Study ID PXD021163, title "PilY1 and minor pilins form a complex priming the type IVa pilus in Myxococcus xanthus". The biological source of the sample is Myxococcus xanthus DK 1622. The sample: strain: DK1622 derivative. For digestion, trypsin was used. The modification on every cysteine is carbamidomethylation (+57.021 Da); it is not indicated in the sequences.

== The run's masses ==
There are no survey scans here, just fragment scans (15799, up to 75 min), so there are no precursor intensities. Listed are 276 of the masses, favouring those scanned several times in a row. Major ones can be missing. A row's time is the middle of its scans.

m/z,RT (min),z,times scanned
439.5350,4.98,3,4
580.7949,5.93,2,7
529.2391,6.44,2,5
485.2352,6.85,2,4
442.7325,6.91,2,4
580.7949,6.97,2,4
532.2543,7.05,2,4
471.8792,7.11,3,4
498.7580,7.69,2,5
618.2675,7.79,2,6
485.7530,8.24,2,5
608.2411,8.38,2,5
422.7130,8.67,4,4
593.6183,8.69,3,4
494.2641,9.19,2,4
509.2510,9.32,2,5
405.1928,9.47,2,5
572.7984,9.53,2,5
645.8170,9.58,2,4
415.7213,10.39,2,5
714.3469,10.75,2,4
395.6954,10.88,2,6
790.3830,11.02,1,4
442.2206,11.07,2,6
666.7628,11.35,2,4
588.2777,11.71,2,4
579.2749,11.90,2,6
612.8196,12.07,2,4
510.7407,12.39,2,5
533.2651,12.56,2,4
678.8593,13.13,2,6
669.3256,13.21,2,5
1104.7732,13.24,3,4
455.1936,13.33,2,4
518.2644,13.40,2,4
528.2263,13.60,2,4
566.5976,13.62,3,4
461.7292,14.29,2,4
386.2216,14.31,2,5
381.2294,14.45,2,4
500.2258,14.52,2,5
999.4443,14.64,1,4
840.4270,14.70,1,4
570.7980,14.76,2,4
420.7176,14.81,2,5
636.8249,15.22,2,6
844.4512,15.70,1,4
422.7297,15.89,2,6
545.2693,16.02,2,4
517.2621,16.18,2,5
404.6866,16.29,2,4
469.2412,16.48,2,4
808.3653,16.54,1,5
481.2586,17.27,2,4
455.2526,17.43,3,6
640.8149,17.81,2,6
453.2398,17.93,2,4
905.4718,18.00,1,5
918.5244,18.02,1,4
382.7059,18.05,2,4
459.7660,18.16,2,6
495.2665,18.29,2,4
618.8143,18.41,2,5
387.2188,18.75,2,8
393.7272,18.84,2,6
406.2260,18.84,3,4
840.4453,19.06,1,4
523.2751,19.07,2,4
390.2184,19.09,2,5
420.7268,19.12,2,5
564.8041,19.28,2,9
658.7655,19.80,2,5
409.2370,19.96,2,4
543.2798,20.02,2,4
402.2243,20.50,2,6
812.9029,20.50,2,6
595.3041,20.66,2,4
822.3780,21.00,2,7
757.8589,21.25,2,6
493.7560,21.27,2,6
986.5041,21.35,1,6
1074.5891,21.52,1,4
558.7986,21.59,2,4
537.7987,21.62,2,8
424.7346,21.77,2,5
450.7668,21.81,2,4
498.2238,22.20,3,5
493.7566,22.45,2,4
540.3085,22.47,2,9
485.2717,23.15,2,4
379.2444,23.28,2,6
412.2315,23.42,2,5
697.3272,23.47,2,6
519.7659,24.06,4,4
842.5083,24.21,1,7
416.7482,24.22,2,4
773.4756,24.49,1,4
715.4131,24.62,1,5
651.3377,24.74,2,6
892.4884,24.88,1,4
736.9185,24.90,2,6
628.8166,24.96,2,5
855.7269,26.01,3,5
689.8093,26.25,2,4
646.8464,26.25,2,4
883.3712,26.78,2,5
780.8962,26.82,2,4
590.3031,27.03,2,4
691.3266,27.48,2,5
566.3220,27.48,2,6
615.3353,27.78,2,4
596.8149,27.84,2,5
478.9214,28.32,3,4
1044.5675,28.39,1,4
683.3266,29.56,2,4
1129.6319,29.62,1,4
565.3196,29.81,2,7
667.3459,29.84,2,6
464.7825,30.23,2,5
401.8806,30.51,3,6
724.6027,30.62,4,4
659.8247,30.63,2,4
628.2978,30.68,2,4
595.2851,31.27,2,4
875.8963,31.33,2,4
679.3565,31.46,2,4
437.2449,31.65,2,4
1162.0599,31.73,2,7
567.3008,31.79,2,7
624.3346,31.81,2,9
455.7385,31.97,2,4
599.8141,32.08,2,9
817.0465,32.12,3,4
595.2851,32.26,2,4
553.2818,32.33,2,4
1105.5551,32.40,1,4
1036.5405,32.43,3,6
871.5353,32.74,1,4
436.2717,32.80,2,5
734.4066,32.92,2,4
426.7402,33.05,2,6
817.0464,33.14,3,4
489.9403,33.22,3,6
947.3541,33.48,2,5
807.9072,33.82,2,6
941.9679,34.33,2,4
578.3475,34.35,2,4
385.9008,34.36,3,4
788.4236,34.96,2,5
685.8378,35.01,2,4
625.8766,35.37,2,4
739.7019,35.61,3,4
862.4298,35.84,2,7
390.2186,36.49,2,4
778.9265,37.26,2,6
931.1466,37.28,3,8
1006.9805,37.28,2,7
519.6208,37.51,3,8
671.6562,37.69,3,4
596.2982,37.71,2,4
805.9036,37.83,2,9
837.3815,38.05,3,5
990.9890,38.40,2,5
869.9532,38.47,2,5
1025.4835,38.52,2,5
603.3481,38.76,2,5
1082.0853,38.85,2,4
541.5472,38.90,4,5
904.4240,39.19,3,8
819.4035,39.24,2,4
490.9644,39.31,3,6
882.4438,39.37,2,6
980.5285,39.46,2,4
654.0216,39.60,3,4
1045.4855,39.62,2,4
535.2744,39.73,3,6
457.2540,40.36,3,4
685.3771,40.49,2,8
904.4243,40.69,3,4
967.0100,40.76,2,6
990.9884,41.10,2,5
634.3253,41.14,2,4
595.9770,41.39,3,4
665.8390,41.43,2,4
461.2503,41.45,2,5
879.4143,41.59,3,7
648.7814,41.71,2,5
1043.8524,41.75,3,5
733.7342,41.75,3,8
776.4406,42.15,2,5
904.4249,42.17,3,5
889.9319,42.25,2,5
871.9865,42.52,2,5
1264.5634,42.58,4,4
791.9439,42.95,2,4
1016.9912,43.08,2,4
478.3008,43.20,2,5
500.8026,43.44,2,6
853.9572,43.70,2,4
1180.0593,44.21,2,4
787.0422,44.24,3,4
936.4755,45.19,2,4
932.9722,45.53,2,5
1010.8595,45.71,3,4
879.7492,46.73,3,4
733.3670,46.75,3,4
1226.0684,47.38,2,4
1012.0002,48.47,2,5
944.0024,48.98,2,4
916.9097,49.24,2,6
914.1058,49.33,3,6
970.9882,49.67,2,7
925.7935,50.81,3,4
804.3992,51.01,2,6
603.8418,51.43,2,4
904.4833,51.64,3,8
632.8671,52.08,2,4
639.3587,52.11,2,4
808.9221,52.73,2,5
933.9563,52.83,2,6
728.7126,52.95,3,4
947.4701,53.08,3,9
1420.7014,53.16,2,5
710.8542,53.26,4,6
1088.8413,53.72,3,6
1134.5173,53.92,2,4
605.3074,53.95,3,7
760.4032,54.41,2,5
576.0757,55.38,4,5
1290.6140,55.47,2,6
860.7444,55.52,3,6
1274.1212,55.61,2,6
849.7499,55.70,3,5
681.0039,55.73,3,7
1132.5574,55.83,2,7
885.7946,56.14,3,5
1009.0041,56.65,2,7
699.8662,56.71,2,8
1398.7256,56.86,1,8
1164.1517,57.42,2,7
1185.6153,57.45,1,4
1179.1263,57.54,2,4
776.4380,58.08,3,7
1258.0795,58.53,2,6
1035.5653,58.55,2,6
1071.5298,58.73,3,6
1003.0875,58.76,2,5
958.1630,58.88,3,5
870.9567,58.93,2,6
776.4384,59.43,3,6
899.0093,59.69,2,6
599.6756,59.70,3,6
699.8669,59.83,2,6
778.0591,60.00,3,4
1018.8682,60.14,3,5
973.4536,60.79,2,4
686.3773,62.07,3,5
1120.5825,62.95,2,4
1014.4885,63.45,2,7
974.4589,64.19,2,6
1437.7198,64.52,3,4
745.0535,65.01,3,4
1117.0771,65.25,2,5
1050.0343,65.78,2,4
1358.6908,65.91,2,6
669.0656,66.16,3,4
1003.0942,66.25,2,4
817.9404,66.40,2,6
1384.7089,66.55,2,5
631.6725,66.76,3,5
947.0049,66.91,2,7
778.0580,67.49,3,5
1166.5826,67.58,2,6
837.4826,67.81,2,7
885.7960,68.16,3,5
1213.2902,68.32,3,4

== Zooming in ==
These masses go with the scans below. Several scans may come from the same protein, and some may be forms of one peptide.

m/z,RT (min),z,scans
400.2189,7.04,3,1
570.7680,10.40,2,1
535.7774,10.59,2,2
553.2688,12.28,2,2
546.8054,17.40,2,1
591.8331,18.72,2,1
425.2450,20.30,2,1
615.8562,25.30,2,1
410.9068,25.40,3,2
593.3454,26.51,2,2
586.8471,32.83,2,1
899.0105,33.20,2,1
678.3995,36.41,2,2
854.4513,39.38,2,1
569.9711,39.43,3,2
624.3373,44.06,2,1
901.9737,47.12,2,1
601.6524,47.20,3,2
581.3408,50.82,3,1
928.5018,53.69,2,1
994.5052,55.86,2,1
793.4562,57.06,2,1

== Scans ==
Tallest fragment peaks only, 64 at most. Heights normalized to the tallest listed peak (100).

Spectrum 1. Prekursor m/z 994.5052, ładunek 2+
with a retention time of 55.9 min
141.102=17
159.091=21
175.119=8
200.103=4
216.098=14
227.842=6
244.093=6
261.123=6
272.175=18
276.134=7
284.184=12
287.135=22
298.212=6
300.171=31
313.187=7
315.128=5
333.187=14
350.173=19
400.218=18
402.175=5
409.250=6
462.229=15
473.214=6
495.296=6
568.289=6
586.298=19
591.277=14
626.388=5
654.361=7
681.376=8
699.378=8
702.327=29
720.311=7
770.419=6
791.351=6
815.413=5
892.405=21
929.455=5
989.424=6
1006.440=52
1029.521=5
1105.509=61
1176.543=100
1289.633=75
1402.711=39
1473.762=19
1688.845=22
Fragment assignments: y1 (175.119), y3 (333.187), y4 (462.229), y5 (591.277), y6 (720.311), y7 (791.351), y8 (892.405), y9 (1006.440), y10 (1105.509), y11 (1176.543), y12 (1289.633), y13 (1402.711), y14 (1473.762), y16 (1688.845), b2 (300.171), b5 (586.298), b6 (699.378), y9-NH3 (989.424), y17-NH3++ (929.455), b5-H2O (568.289), b6-H2O (681.376), a2 (272.175), QA internal (200.103), SQ internal (216.098), SQA internal (287.135), ALL internal (298.212), QAL internal (313.187), SQAL internal (400.218), WSQ internal (402.175), WSQA internal (473.214), imm. W (159.091)
Suggested sequence: LWSQALLAVNTAEEEASR
Probability: 0.99
From: Phasin family protein (MXAN_3080, Q1D7U0)

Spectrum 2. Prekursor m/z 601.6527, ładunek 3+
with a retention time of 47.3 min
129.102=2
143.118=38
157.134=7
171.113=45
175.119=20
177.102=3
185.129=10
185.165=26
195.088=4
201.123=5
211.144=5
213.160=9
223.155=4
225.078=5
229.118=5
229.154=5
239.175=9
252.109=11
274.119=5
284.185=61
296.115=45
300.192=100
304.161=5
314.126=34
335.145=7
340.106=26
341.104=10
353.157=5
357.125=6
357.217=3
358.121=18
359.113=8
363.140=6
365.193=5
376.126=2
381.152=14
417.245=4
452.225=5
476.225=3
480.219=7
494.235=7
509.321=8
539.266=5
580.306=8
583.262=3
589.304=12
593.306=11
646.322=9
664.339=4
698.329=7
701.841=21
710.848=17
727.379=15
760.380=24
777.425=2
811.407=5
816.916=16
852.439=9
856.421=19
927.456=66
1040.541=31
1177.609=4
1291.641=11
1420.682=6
Fragment assignments: y1 (175.119), y2 (304.161), y3 (417.245), y4 (580.306), y5 (727.379), y6 (856.421), y7 (927.456), y8 (1040.541), y9 (1177.609), y9++ (589.304), y11 (1291.641), y11++ (646.322), y12 (1420.682), y12++ (710.848), y13++ (760.380), y14++ (816.916), y15++ (852.439), b2 (171.113), y12-H2O++ (701.841), a2 (143.118), AL-CO internal (157.134), AL internal (185.129), LV-CO internal (185.165), GH internal (195.088), VE-CO internal (201.123), LV internal (213.160), VE internal (229.118), GGH internal (252.109), GGHI internal (365.193), EGGH internal (381.152)
Suggested sequence: VALVEGGHIAEFYLER
Probability: 0.99
From: Ribonuclease, Rne/Rng family (MXAN_5640, Q1D0P4)

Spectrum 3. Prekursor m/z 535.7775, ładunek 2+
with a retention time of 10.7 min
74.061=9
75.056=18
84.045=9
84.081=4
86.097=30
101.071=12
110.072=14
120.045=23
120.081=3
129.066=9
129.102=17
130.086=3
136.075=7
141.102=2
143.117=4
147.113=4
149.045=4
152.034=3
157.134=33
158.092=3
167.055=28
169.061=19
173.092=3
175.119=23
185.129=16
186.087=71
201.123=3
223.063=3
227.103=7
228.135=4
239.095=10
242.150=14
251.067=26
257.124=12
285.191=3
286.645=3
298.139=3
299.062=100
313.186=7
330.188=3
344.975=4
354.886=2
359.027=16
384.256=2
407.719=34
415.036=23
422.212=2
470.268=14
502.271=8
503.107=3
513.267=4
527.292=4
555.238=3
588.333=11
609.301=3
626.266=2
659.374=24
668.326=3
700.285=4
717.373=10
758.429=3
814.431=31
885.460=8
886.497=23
Fragment assignments: y1 (147.113), y5 (588.333), y6 (717.373), y7 (814.431), y7++ (407.719), y8 (885.460), b2 (186.087), b3 (257.124), y1-H2O (129.102), y1-NH3 (130.086), b2-NH3 (169.061), a2 (158.092), APE internal (298.139), PEAEQ internal (555.238), PEAEQL internal (668.326), imm. E-H2O (84.045), imm. K-NH3 (84.081), imm. L/I (86.097), imm. Q (101.071)
Suggested sequence: GQAPEAEQLK
Probability: 0.99
From: Probable cation:acetate symporter ActP (MXAN_5858, Q1D028)

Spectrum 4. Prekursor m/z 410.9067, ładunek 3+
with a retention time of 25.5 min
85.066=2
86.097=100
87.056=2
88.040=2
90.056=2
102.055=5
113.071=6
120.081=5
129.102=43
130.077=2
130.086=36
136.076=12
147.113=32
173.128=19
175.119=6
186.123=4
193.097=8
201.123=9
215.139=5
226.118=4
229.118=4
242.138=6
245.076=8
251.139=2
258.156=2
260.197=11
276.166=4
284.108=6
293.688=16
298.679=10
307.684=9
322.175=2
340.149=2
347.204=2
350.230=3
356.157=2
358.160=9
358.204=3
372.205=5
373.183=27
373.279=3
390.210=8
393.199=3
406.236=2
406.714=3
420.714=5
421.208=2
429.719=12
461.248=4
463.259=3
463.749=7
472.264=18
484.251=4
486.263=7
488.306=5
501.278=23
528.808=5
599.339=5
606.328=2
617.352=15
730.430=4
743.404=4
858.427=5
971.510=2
Fragment assignments: y1 (147.113), y2 (260.197), y3 (373.279), y4 (488.306), y5 (617.352), y6 (730.430), b2 (258.156), b3 (373.183), b4 (501.278), b4++ (251.139), b5++ (307.684), b6 (743.404), b6++ (372.205), b7 (858.427), b7++ (429.719), b8 (971.510), b8++ (486.263), y1-H2O (129.102), y1-NH3 (130.086), y5-H2O (599.339), b3-NH3 (356.157), b4-NH3 (484.251), b4-H2O++ (242.138), b5-H2O++ (298.679), b7-H2O++ (420.714), b7-NH3++ (421.208), DL-CO internal (201.123), DL internal (229.118), ED internal (245.076), IED-H2O internal (340.149), IED internal (358.160), imm. L/I (86.097), imm. D (88.040), imm. E (102.055)
Suggested sequence: RTDKIEDLLK
Probability: 0.99
From: Ribonuclease, Rne/Rng family (MXAN_5640, Q1D0P4)

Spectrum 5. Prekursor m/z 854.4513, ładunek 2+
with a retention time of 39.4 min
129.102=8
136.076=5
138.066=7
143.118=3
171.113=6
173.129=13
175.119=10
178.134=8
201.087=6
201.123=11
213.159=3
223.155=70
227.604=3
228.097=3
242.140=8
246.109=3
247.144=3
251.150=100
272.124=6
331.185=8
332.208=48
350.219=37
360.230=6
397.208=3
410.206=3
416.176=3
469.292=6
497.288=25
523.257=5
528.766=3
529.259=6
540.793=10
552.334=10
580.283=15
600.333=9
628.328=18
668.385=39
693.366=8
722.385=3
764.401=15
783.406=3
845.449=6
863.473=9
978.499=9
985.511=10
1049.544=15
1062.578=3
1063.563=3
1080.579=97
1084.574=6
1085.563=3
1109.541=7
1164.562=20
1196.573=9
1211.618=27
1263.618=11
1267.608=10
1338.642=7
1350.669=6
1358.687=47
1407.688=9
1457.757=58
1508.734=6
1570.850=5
Fragment assignments: y1 (175.119), y6 (668.385), y7 (783.406), y10 (1080.579), y10++ (540.793), y11 (1211.618), y12 (1358.687), y13 (1457.757), y14 (1570.850), b2 (251.150), b3 (350.219), b4 (497.288), b5 (628.328), y10-H2O (1062.578), b3-H2O (332.208), a2 (223.155), a4 (469.292), a5 (600.333), precursor-H2O++ (845.449), GI-CO internal (143.118), GI internal (171.113), TV-CO internal (173.129), TV internal (201.123), LV internal (213.159), VF internal (247.144), LVF internal (360.230)
Suggested sequence: HLVFMPTVDHVGISR
Probability: 0.99
From: Ribonuclease, Rne/Rng family (MXAN_5640, Q1D0P4)

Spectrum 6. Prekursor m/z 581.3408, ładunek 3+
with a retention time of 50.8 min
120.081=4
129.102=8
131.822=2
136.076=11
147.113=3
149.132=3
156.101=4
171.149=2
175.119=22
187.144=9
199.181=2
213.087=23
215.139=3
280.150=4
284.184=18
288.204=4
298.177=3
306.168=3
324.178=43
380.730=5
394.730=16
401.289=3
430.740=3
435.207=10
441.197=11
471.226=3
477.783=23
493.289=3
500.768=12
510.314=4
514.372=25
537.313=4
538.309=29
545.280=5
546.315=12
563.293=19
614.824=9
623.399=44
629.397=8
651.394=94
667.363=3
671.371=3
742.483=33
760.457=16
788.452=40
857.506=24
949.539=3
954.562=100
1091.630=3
Fragment assignments: y1 (175.119), y2 (288.204), y3 (401.289), y4 (514.372), y5 (629.397), y6 (742.483), y7 (857.506), y8 (954.562), y8++ (477.783), y9 (1091.630), y9++ (546.315), b6 (538.309), b7 (651.394), b8 (788.452), b8++ (394.730), b10++ (500.768), b12++ (614.824), b13++ (671.371), y9-H2O++ (537.313), a6 (510.314), a7 (623.399), a8 (760.457), PD internal (213.087), PDLD internal (441.197), PDLDLI internal (667.363)
Suggested sequence: RGGPGLLHPDLDLILR
Probability: 0.99
From: Ribonuclease, Rne/Rng family (MXAN_5640, Q1D0P4)

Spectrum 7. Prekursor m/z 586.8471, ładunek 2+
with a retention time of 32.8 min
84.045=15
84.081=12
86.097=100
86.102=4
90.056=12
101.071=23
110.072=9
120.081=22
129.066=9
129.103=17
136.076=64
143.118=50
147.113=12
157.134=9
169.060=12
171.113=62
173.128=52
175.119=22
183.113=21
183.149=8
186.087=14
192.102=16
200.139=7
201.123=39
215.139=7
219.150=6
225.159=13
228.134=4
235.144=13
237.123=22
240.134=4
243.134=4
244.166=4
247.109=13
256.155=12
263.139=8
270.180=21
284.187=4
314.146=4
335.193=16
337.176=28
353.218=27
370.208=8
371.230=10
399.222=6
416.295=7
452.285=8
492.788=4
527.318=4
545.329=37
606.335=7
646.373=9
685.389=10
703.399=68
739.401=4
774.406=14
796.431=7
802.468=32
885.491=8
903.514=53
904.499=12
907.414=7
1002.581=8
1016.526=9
Fragment assignments: y1 (147.113), y3 (335.193), y5 (545.329), y6 (646.373), y7 (703.399), y8 (802.468), y9 (903.514), y10 (1002.581), b2 (171.113), b3 (270.180), b4 (371.230), b6 (527.318), y1-H2O (129.103), y7-H2O (685.389), y10-H2O++ (492.788), b4-H2O (353.218), b5-H2O (452.285), a2 (143.118), VT-CO internal (173.128), VT-H2O internal (183.113), VT internal (201.123), TPIS internal (399.222), imm. K-NH3 (84.081), imm. L/I (86.097)
Suggested sequence: GLVTVGTPISTK
Probability: 0.99
From: 1-acyl-sn-glycerol-3-phosphate acyltransferase (MXAN_3969, Q1D5C4)

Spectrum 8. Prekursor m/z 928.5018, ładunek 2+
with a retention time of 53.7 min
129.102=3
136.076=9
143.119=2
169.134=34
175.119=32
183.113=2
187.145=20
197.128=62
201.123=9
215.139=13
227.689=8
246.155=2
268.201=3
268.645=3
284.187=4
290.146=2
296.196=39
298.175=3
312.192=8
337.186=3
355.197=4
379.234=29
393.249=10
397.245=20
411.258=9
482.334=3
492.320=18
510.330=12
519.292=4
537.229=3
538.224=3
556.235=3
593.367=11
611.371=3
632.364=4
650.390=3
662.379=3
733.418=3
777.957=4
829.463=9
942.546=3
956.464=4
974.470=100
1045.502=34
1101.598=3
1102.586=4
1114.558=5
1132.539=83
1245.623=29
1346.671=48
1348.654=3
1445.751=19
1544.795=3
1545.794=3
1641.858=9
Fragment assignments: y1 (175.119), y2 (290.146), y9 (974.470), y10 (1045.502), y11 (1132.539), y12 (1245.623), y13 (1346.671), y14 (1445.751), y15 (1544.795), y16 (1641.858), b2 (215.139), b3 (312.192), b4 (411.258), b5 (510.330), b6 (611.371), y9-H2O (956.464), b2-H2O (197.128), b4-H2O (393.249), b5-H2O (492.320), b6-H2O (593.367), a2 (187.145), a5 (482.334), VT-H2O internal (183.113), VT internal (201.123), PVV internal (296.196), PVVT internal (397.245), y15 13C (1545.794)
Suggested sequence: TLPVVTLSAPSGGWTVDR
Probability: 0.99
From: DUF2135 domain-containing protein (MXAN_0582, Q1DES3)

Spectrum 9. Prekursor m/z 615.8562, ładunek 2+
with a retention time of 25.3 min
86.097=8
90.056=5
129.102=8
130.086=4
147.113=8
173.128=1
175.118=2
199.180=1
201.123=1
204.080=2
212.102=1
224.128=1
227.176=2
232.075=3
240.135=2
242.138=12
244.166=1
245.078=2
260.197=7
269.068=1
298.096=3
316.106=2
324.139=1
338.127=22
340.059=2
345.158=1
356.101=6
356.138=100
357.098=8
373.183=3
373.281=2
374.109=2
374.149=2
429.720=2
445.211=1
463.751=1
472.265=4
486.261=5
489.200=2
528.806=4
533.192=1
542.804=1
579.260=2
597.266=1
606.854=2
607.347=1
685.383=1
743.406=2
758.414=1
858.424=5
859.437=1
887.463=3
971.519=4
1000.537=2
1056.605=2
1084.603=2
Same neutral mass as scan 4, at another charge and at about the same time. Recurring here: that scan's b6, b7, b7++, b8, b8++, y1, y2 and y3.
Fragment assignments: y1 (147.113), y2 (260.197), y3 (373.281), b3 (373.183), b6 (743.406), b7 (858.424), b7++ (429.720), b8 (971.519), b8++ (486.261), b9 (1084.603), b9++ (542.804), y1-H2O (129.102), y1-NH3 (130.086), y9-H2O++ (528.806), a9 (1056.605), precursor-H2O++ (606.854), precursor-NH3++ (607.347), imm. L/I (86.097)
Suggested sequence: RTDKIEDLLK
Probability: 0.99
From: Ribonuclease, Rne/Rng family (MXAN_5640, Q1D0P4)

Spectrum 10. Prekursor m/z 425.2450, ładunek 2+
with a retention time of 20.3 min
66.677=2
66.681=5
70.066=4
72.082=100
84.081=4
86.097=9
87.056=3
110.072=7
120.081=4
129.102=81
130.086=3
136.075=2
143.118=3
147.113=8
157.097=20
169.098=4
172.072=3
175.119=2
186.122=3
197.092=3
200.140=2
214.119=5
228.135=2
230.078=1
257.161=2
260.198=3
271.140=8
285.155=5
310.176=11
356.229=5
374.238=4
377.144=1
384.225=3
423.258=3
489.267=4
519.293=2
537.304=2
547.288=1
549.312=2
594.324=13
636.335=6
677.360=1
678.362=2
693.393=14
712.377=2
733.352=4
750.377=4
Fragment assignments: y1 (147.113), y2 (310.176), y3 (423.258), y4 (537.304), y5 (594.324), y6 (693.393), b2 (157.097), y1-NH3 (130.086), y4-H2O (519.293), a2 (129.102), GN internal (172.072), NI-CO internal (200.140), NI internal (228.135), VGN internal (271.140), GNI internal (285.155), VGNI internal (384.225), imm. V (72.082), imm. K-NH3 (84.081), imm. L/I (86.097), imm. N (87.056), imm. Y (136.075)
Suggested sequence: GVVGNIYK
Probability: 0.99
From: Ribonuclease, Rne/Rng family (MXAN_5640, Q1D0P4)

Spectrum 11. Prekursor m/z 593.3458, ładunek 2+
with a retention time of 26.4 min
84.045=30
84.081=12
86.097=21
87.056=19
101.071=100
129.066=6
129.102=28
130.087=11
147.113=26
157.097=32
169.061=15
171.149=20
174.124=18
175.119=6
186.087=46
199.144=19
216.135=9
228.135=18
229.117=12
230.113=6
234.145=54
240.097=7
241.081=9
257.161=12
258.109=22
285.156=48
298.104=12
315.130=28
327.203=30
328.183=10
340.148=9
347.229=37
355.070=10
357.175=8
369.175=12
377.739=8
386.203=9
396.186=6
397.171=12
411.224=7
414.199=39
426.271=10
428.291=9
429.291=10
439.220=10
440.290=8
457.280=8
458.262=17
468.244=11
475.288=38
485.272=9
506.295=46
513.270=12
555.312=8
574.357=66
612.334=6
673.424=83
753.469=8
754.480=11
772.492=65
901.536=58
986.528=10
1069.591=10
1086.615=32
Fragment assignments: y1 (147.113), y2 (234.145), y3 (347.229), y4 (475.288), y5 (574.357), y6 (673.424), y7 (772.492), y8 (901.536), y10 (1086.615), b2 (157.097), b3 (285.156), b4 (414.199), b5 (513.270), b6 (612.334), y1-NH3 (130.087), y2-H2O (216.135), y4-H2O (457.280), y4-NH3 (458.262), y7-H2O (754.480), y9-H2O++ (506.295), y10-NH3 (1069.591), b4-H2O (396.186), b4-NH3 (397.171), a2 (129.102), a3 (257.161), a4 (386.203), a5 (485.272), VV-CO internal (171.149), GQ internal (186.087), VV internal (199.144), VQ internal (228.135), EV internal (229.117), QE-CO internal (230.113), QE-H2O internal (240.097), QE internal (258.109), GQE internal (315.130), VVQ internal (327.203), QEV internal (357.175), VVVQ internal (426.271), VVQI internal (440.290), imm. E-H2O (84.045), imm. K-NH3 (84.081), imm. L/I (86.097), imm. Q (101.071)
Suggested sequence: VGQEVVVQISK
Probability: 0.99
From: Ribonuclease, Rne/Rng family (MXAN_5640, Q1D0P4)

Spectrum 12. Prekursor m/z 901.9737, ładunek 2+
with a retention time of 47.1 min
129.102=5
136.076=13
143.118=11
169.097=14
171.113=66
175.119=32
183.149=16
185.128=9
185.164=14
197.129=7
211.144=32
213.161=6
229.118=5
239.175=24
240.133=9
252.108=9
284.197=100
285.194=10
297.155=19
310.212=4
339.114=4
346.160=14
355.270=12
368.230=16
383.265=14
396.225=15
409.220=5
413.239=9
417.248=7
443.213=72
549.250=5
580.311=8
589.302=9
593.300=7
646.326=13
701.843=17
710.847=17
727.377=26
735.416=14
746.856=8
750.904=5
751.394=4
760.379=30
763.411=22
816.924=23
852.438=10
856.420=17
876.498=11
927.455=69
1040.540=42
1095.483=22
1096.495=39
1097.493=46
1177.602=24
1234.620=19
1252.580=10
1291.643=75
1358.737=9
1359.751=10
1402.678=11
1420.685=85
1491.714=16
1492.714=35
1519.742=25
Same neutral mass as scan 2, at another charge and at about the same time. The peaks in common include scan 2's y9++, y11, y11++, y12, y12++, y13++, y14++ and y15++.
Fragment assignments: y1 (175.119), y3 (417.248), y4 (580.311), y5 (727.377), y6 (856.420), y7 (927.455), y8 (1040.540), y9 (1177.602), y9++ (589.302), y10 (1234.620), y11 (1291.643), y11++ (646.326), y12 (1420.685), y12++ (710.847), y13 (1519.742), y13++ (760.379), y14++ (816.924), y15++ (852.438), b2 (171.113), b3 (284.197), b4 (383.265), b8 (763.411), b9 (876.498), y12-H2O (1402.678), y12-H2O++ (701.843), a2 (143.118), a4 (355.270), a8 (735.416), AL internal (185.128), LV-CO internal (185.164), LV internal (213.161), VE internal (229.118), GGH internal (252.108), ALVE internal (413.239), imm. Y (136.076)
Suggested sequence: VALVEGGHIAEFYLER
Probability: 0.99
From: Ribonuclease, Rne/Rng family (MXAN_5640, Q1D0P4)

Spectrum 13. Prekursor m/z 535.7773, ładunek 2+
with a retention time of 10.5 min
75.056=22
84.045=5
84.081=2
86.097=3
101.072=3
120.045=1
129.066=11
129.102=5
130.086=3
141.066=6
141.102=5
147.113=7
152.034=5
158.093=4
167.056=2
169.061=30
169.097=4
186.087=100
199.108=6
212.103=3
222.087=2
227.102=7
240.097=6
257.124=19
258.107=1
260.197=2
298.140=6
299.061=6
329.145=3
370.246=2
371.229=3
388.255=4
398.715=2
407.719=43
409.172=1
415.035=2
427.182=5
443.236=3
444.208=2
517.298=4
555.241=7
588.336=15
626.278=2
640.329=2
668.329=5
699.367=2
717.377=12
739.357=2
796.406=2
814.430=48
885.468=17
Same precursor as scan 3 and at about the same time. Shared peaks include scan 3's b2, b3, y1, y5, y6, y7, y7++ and y8.
Fragment assignments: y1 (147.113), y2 (260.197), y3 (388.255), y4 (517.298), y5 (588.336), y6 (717.377), y7 (814.430), y7++ (407.719), y8 (885.468), y8++ (443.236), b2 (186.087), b3 (257.124), y1-H2O (129.102), y1-NH3 (130.086), y3-H2O (370.246), y3-NH3 (371.229), y6-H2O (699.367), y7-H2O++ (398.715), b2-NH3 (169.061), b3-NH3 (240.097), a2 (158.093), AP-CO internal (141.102), AP internal (169.097), PE-CO internal (199.108), PE internal (227.102), EQ internal (258.107), APE internal (298.140), AEQ internal (329.145), PEAE internal (427.182), PEAEQ internal (555.241), PEAEQL internal (668.329), imm. E-H2O (84.045), imm. K-NH3 (84.081), imm. L/I (86.097), imm. Q (101.072)
Suggested sequence: GQAPEAEQLK
Probability: 0.99
From: Probable cation:acetate symporter ActP (MXAN_5858, Q1D028)

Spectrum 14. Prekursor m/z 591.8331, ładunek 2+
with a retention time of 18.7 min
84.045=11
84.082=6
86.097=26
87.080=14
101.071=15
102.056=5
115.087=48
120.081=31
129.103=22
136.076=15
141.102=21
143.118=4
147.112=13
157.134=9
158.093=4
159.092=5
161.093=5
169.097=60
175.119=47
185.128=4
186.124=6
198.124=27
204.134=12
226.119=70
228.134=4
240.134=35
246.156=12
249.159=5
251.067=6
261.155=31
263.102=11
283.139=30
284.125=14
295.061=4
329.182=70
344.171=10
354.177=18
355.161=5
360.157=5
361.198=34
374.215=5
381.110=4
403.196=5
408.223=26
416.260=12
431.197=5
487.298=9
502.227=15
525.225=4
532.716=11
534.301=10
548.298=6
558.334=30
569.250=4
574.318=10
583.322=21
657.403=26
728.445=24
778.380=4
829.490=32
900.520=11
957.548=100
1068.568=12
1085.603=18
Fragment assignments: y1 (175.119), y2 (246.156), y3 (374.215), y4 (487.298), y5 (558.334), y6 (657.403), y7 (728.445), y8 (829.490), y9 (900.520), y10 (957.548), y11 (1085.603), b2 (226.119), b3 (283.139), b4 (354.177), y1-NH3 (158.093), y11-NH3 (1068.568), y11-H2O++ (534.301), a2 (198.124), precursor-NH3++ (583.322), AL-CO internal (157.134), AL internal (185.128), imm. Q-NH3 (84.045), imm. L/I (86.097), imm. Q (101.071)
Suggested sequence: PQGATAVALQAR
Probability: 0.90

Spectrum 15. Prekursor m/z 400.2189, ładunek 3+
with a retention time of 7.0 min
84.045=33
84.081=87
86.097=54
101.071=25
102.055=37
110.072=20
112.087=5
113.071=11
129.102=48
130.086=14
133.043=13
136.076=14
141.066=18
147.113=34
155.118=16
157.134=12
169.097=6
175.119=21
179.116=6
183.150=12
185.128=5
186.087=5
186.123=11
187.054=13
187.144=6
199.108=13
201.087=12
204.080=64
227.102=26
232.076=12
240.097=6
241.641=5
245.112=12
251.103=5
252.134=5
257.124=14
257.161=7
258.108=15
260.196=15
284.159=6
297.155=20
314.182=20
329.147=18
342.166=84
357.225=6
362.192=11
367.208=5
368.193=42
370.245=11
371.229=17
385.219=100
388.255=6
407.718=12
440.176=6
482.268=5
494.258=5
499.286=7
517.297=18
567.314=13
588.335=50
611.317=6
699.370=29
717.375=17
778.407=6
Compared with scan 3, the neutral mass is about 128.09 Da heavier. Recurring here: scan 3's y1, y5, y6 and y7++. Moved by the same mass: that scan's b2 to 314.182 (b3 here), b3 to 385.219 (b4 here).
Fragment assignments: y1 (147.113), y2 (260.196), y3 (388.255), y4 (517.297), y5 (588.335), y6 (717.375), y7++ (407.718), b2 (186.123), b3 (314.182), b4 (385.219), b5 (482.268), b5++ (241.641), b6 (611.317), y1-H2O (129.102), y1-NH3 (130.086), y3-H2O (370.245), y3-NH3 (371.229), y4-H2O (499.286), y6-H2O (699.370), b2-NH3 (169.097), b3-NH3 (297.155), b4-H2O (367.208), b4-NH3 (368.193), a4 (357.225), GQA internal (257.124), AEQ internal (329.147), imm. E-H2O (84.045), imm. K-NH3 (84.081), imm. L/I (86.097), imm. Q (101.071), imm. E (102.055)
Suggested sequence: KGQAPEAEQLK
Probability: 0.99
From: Probable cation:acetate symporter ActP (MXAN_5858, Q1D028)

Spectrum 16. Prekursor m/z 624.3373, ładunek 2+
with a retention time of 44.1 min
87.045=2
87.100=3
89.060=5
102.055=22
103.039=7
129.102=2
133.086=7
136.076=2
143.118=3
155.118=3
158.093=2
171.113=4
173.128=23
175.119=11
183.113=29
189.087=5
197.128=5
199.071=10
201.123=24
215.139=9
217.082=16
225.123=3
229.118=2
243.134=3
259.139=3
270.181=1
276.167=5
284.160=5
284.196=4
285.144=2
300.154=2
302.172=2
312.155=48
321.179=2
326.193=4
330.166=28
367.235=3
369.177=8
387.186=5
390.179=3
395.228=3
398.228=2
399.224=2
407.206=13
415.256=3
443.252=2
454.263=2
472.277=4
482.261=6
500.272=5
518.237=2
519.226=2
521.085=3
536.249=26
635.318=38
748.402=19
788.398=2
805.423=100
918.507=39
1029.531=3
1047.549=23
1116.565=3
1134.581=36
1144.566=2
Fragment assignments: y1 (175.119), y2 (276.167), y3 (407.206), y4 (536.249), y5 (635.318), y6 (748.402), y7 (805.423), y8 (918.507), y9 (1047.549), y10 (1134.581), b2 (201.123), b3 (330.166), b4 (443.252), b5 (500.272), y1-NH3 (158.093), y2-NH3 (259.139), y3-NH3 (390.179), y4-H2O (518.237), y4-NH3 (519.226), y7-NH3 (788.398), y9-H2O (1029.531), y10-H2O (1116.565), b2-H2O (183.113), b3-H2O (312.155), b5-H2O (482.261), a2 (173.128), a3 (302.172), a4 (415.256), a5 (472.277), LG-CO internal (143.118), LG internal (171.113), SE-CO internal (189.087), SE-H2O internal (199.071), EL-CO internal (215.139), SE internal (217.082), EL-H2O internal (225.123), VE internal (229.118), EL internal (243.134), GLV internal (270.181), LGL internal (284.196), ELG internal (300.154), SELG internal (387.186), GLVE internal (399.224), imm. E (102.055)
Suggested sequence: ISELGLVEMTR
Probability: 0.99
From: Ribonuclease, Rne/Rng family (MXAN_5640, Q1D0P4)

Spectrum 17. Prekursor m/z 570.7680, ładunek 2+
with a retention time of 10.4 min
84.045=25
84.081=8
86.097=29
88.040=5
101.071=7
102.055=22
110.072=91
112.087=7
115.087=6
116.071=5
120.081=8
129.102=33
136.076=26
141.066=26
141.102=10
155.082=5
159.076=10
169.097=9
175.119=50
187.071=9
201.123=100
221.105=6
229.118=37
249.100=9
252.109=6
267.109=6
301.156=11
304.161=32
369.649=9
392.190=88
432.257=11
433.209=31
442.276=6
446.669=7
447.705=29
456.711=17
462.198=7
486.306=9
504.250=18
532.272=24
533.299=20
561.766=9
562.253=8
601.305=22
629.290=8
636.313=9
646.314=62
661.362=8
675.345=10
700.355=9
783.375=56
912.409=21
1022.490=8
Fragment assignments: y1 (175.119), y2 (304.161), y4 (532.272), y5 (646.314), y6 (783.375), y6++ (392.190), y7 (912.409), y7++ (456.711), b2 (229.118), y5-NH3 (629.290), y7-H2O++ (447.705), y8-H2O++ (504.250), a1 (88.040), a2 (201.123), precursor-H2O++ (561.766), precursor-NH3++ (562.253), EH-H2O internal (249.100), HN internal (252.109), EH internal (267.109), imm. E-H2O (84.045), imm. L/I (86.097), imm. E (102.055), imm. H (110.072), imm. R-NH3 (112.087)
Suggested sequence: DLEHNVEER
Probability: 0.99
From: Phasin family protein (MXAN_3080, Q1D7U0)

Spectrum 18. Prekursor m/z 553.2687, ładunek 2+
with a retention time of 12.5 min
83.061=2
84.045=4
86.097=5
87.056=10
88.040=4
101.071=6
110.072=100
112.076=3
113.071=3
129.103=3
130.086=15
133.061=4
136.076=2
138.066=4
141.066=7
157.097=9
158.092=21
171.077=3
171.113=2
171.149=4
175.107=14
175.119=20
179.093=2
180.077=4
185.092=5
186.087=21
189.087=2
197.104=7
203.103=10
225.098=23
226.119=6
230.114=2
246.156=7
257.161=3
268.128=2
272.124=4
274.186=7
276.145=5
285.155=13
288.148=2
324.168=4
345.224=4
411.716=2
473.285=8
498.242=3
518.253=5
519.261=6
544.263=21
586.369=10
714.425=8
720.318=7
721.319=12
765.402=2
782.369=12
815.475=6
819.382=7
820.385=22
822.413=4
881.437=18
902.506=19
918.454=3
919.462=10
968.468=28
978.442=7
Fragment assignments: y1 (175.119), y6 (782.369), y7 (881.437), y8 (968.468), b2 (225.098), b3 (324.168), y1-NH3 (158.092), y4-NH3++ (268.128), a2 (197.104), precursor-H2O++ (544.263), imm. E-H2O (84.045), imm. H (110.072)
Suggested sequence: HSVTETFER
Probability: 0.98
From: Phasin family protein (MXAN_3080, Q1D7U0)

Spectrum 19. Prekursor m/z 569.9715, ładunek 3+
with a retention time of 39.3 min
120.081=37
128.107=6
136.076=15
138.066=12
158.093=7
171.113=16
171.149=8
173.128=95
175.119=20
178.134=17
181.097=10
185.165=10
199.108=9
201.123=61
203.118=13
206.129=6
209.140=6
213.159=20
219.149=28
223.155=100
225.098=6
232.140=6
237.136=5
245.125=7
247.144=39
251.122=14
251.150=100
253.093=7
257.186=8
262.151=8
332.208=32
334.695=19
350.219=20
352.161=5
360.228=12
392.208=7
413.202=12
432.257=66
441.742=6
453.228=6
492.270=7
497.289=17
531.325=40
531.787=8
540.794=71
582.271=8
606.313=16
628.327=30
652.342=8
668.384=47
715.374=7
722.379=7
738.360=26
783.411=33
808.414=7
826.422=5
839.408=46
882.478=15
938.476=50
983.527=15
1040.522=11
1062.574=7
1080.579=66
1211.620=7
Same neutral mass as scan 5, at another charge and at about the same time. Recurring here: scan 5's b4, b5, y1, y6, y7, y10, y10++ and y11.
Fragment assignments: y1 (175.119), y2 (262.151), y4 (432.257), y5 (531.325), y6 (668.384), y6++ (334.695), y7 (783.411), y7++ (392.208), y8 (882.478), y8++ (441.742), y9 (983.527), y9++ (492.270), y10 (1080.579), y10++ (540.794), y11 (1211.620), y11++ (606.313), b2 (251.150), b3 (350.219), b4 (497.289), b5 (628.327), b7 (826.422), b9 (1040.522), y1-NH3 (158.093), y2-NH3 (245.125), y10-H2O (1062.574), y10-H2O++ (531.787), b3-H2O (332.208), b7-H2O (808.414), a2 (223.155), GI internal (171.113), PT-H2O internal (181.097), LV-CO internal (185.165), PT internal (199.108), HV-CO internal (209.140), LV internal (213.159), VF-CO internal (219.149), DH-CO internal (225.098), HV internal (237.136), VF internal (247.144), DH internal (253.093), VDH internal (352.161), LVF internal (360.228), PTVD internal (413.202), imm. F (120.081)
Suggested sequence: HLVFMPTVDHVGISR
Probability: 0.99
From: Ribonuclease, Rne/Rng family (MXAN_5640, Q1D0P4)
Probably co-isolated: TVVTGVEMFR, 2+, precursor 569.80. Ions: b2 (201.123), y3 (453.228), y4 (582.271), y6 (738.360), y7 (839.408), y8 (938.476)

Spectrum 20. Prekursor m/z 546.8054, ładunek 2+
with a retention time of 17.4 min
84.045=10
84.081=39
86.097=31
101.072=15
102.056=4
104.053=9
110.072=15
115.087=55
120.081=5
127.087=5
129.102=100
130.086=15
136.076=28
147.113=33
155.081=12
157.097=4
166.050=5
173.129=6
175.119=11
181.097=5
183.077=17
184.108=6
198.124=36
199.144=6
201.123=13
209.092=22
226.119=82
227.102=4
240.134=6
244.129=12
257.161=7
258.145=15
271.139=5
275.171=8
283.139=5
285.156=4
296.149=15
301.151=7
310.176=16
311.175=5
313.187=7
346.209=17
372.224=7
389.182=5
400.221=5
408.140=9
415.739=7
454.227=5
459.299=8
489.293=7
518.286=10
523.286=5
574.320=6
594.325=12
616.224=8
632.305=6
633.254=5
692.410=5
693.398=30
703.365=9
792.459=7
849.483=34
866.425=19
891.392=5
Compared with scan 10, this peptide measures about 243.12 Da heavier. Shared peaks include scan 10's y1, y2, y5 and y6. Shifted by that mass: that scan's b2 to 400.221 (b4 here).
Fragment assignments: y1 (147.113), y2 (310.176), y5 (594.325), y6 (693.398), y7 (792.459), y8 (849.483), y9++ (489.293), b2 (244.129), b3 (301.151), b4 (400.221), y1-H2O (129.102), y1-NH3 (130.086), b2-H2O (226.119), b2-NH3 (227.102), b3-H2O (283.139), a4 (372.224), VGN internal (271.139), GNI internal (285.156), GVVG internal (313.187), imm. K-NH3 (84.081), imm. L/I (86.097), imm. Y (136.076)
Suggested sequence: DKGVVGNIYK
Probability: 0.99
From: Ribonuclease, Rne/Rng family (MXAN_5640, Q1D0P4)

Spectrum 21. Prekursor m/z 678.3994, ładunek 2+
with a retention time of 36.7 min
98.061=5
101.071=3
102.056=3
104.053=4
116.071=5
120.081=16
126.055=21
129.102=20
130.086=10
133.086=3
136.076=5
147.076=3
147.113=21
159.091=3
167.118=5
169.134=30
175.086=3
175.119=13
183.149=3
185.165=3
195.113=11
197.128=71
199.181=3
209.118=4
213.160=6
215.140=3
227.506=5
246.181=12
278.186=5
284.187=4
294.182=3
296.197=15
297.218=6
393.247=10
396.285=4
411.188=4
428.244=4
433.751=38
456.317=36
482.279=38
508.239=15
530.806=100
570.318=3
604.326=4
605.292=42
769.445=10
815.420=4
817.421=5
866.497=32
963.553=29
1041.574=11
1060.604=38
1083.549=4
Fragment assignments: y1 (147.113), y2 (246.181), b4 (428.244), y1-H2O (129.102), y1-NH3 (130.086), imm. Q (101.071), imm. E (102.056)
Suggested sequence: KVAEVLVDQQVK
Probability: 0.30
Close rivals: other 0.70
From: Uncharacterized protein (BHS09_11850, A0AAE6FZ27), if the peptide is right

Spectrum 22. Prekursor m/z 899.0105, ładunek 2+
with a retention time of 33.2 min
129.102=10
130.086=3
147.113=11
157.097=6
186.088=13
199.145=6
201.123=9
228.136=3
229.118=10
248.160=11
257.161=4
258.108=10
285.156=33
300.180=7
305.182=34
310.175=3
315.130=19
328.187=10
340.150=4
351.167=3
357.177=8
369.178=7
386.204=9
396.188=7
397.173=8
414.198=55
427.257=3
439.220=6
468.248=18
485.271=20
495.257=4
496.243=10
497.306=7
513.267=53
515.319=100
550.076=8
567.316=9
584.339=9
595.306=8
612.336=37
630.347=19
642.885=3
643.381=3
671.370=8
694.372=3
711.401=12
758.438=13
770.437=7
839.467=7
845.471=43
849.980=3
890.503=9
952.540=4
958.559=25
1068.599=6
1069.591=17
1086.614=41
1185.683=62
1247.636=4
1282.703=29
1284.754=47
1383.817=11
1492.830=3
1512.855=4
Compared with scan 11, this peptide measures about 611.33 Da heavier. Shared peaks include that scan's b2, b3, b4, b5, b6 and y1. Shifted by that mass: scan 11's y2 to 845.471 (y8 here), y3 to 958.559 (y9 here), y4 to 1086.614 (y10 here), y5 to 1185.683 (y11 here), y6 to 1284.754 (y12 here).
Fragment assignments: y1 (147.113), y2 (248.160), y3 (305.182), y5 (515.319), y6 (630.347), y7 (758.438), y8 (845.471), y9 (958.559), y10 (1086.614), y11 (1185.683), y12 (1284.754), y12++ (642.885), y13 (1383.817), y14 (1512.855), b2 (157.097), b3 (285.156), b4 (414.198), b5 (513.267), b6 (612.336), b7 (711.401), b8 (839.467), b9 (952.540), b11++ (584.339), b12 (1282.703), b14 (1492.830), y1-NH3 (130.086), y5-H2O (497.306), y10-H2O (1068.599), y10-NH3 (1069.591), b4-H2O (396.188), b4-NH3 (397.173), b5-H2O (495.257), b5-NH3 (496.243), b6-NH3 (595.306), b7-NH3 (694.372), a2 (129.102), a3 (257.161), a4 (386.204), a5 (485.271), precursor-NH3++ (890.503), GQ internal (186.088), VV internal (199.145), IS internal (201.123), VQ internal (228.136), EV internal (229.118), QE internal (258.108), EVV-H2O internal (310.175), GQE internal (315.130), EVV internal (328.187), QEV internal (357.177), EVVV internal (427.257), y12++ 13C (643.381)
Suggested sequence: VGQEVVVQISKDPIGTK
Probability: 0.99
From: Ribonuclease, Rne/Rng family (MXAN_5640, Q1D0P4)

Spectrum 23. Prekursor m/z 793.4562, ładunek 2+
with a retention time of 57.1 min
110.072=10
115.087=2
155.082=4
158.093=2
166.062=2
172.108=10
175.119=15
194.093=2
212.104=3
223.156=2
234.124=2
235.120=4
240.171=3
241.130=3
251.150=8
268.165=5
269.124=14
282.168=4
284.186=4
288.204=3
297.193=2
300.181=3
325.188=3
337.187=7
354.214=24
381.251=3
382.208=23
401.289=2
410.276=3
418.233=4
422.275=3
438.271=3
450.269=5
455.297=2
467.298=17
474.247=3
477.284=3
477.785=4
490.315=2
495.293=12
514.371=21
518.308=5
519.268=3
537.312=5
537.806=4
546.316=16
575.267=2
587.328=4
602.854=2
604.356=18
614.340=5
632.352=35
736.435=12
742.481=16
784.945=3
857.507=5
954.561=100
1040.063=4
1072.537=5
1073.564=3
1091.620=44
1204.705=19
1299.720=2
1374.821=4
Compared with scan 6, this peptide measures about 156.10 Da lighter. Shared peaks include scan 6's y3, y4, y6, y7, y8, y8++, y9 and y9++. Shifted by that mass: scan 6's b6 to 382.208 (b5 here), b7 to 495.293 (b6 here), b8 to 632.352 (b7 here).
Fragment assignments: y1 (175.119), y2 (288.204), y3 (401.289), y4 (514.371), y6 (742.481), y7 (857.507), y8 (954.561), y8++ (477.785), y9 (1091.620), y9++ (546.316), y10 (1204.705), y10++ (602.854), y12 (1374.821), y13++ (736.435), b3 (212.104), b4 (269.124), b5 (382.208), b6 (495.293), b7 (632.352), b11 (1072.537), y1-NH3 (158.093), y9-H2O++ (537.312), y9-NH3++ (537.806), b3-H2O (194.093), b6-H2O (477.284), b7-H2O (614.340), a4 (241.130), a5 (354.214), a6 (467.298), a7 (604.356), precursor-NH3++ (784.945), GP internal (155.082), LH-CO internal (223.156), HP internal (235.120), LH internal (251.150), PGL internal (268.165), GPGL internal (325.188), PGLL internal (381.251), PGLLH internal (518.308), imm. H (110.072)
Suggested sequence: GGPGLLHPDLDLILR
Probability: 0.99
From: Ribonuclease, Rne/Rng family (MXAN_5640, Q1D0P4)

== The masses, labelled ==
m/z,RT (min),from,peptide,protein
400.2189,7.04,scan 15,KGQAPEAEQLK,Probable cation:acetate symporter ActP (Q1D028)
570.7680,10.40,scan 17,DLEHNVEER,Phasin family protein (Q1D7U0)
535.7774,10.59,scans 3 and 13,GQAPEAEQLK,Probable cation:acetate symporter ActP (Q1D028)
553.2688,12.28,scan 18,HSVTETFER,Phasin family protein (Q1D7U0)
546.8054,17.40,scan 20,DKGVVGNIYK,"Ribonuclease, Rne/Rng family (Q1D0P4)"
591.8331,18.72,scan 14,PQGATAVALQAR,-
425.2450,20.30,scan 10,GVVGNIYK,"Ribonuclease, Rne/Rng family (Q1D0P4)"
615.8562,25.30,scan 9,RTDKIEDLLK,"Ribonuclease, Rne/Rng family (Q1D0P4)"
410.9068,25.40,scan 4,RTDKIEDLLK,"Ribonuclease, Rne/Rng family (Q1D0P4)"
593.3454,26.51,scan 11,VGQEVVVQISK,"Ribonuclease, Rne/Rng family (Q1D0P4)"
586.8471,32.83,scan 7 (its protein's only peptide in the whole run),GLVTVGTPISTK,1-acyl-sn-glycerol-3-phosphate acyltransferase (Q1D5C4) (rests on one peptide)
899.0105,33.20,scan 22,VGQEVVVQISKDPIGTK,"Ribonuclease, Rne/Rng family (Q1D0P4)"
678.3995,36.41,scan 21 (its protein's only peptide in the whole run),KVAEVLVDQQVK (only a guess),"Uncharacterized protein (A0AAE6FZ27), if the peptide is right (rests on one peptide)"
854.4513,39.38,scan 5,HLVFMPTVDHVGISR,"Ribonuclease, Rne/Rng family (Q1D0P4)"
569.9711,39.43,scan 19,HLVFMPTVDHVGISR,"Ribonuclease, Rne/Rng family (Q1D0P4)"
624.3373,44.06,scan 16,ISELGLVEMTR,"Ribonuclease, Rne/Rng family (Q1D0P4)"
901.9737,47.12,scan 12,VALVEGGHIAEFYLER,"Ribonuclease, Rne/Rng family (Q1D0P4)"
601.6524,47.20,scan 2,VALVEGGHIAEFYLER,"Ribonuclease, Rne/Rng family (Q1D0P4)"
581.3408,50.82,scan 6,RGGPGLLHPDLDLILR,"Ribonuclease, Rne/Rng family (Q1D0P4)"
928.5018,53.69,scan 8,TLPVVTLSAPSGGWTVDR,DUF2135 domain-containing protein (Q1DES3)
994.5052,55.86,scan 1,LWSQALLAVNTAEEEASR,Phasin family protein (Q1D7U0)
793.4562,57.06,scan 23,GGPGLLHPDLDLILR,"Ribonuclease, Rne/Rng family (Q1D0P4)"

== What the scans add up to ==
- Scans 1, 17 and 18: 3 peptides of Phasin family protein (MXAN_3080, Q1D7U0). These scans cover residues 12-38 and 71-79 of its 116 residues.
- Scans 2, 4, 5, 6, 9, 10, 11, 12, 16, 19, 20, 22 and 23: 10 peptides of Ribonuclease, Rne/Rng family (MXAN_5640, Q1D0P4). These scans cover residues 16-31, 34-43, 355-381, 395-409, 469-484 and 646-656 of its 936 residues.
- Scans 3, 13 and 15: 2 peptides of Probable cation:acetate symporter ActP (MXAN_5858, Q1D028). These scans cover residues 369-379 of its 544 residues.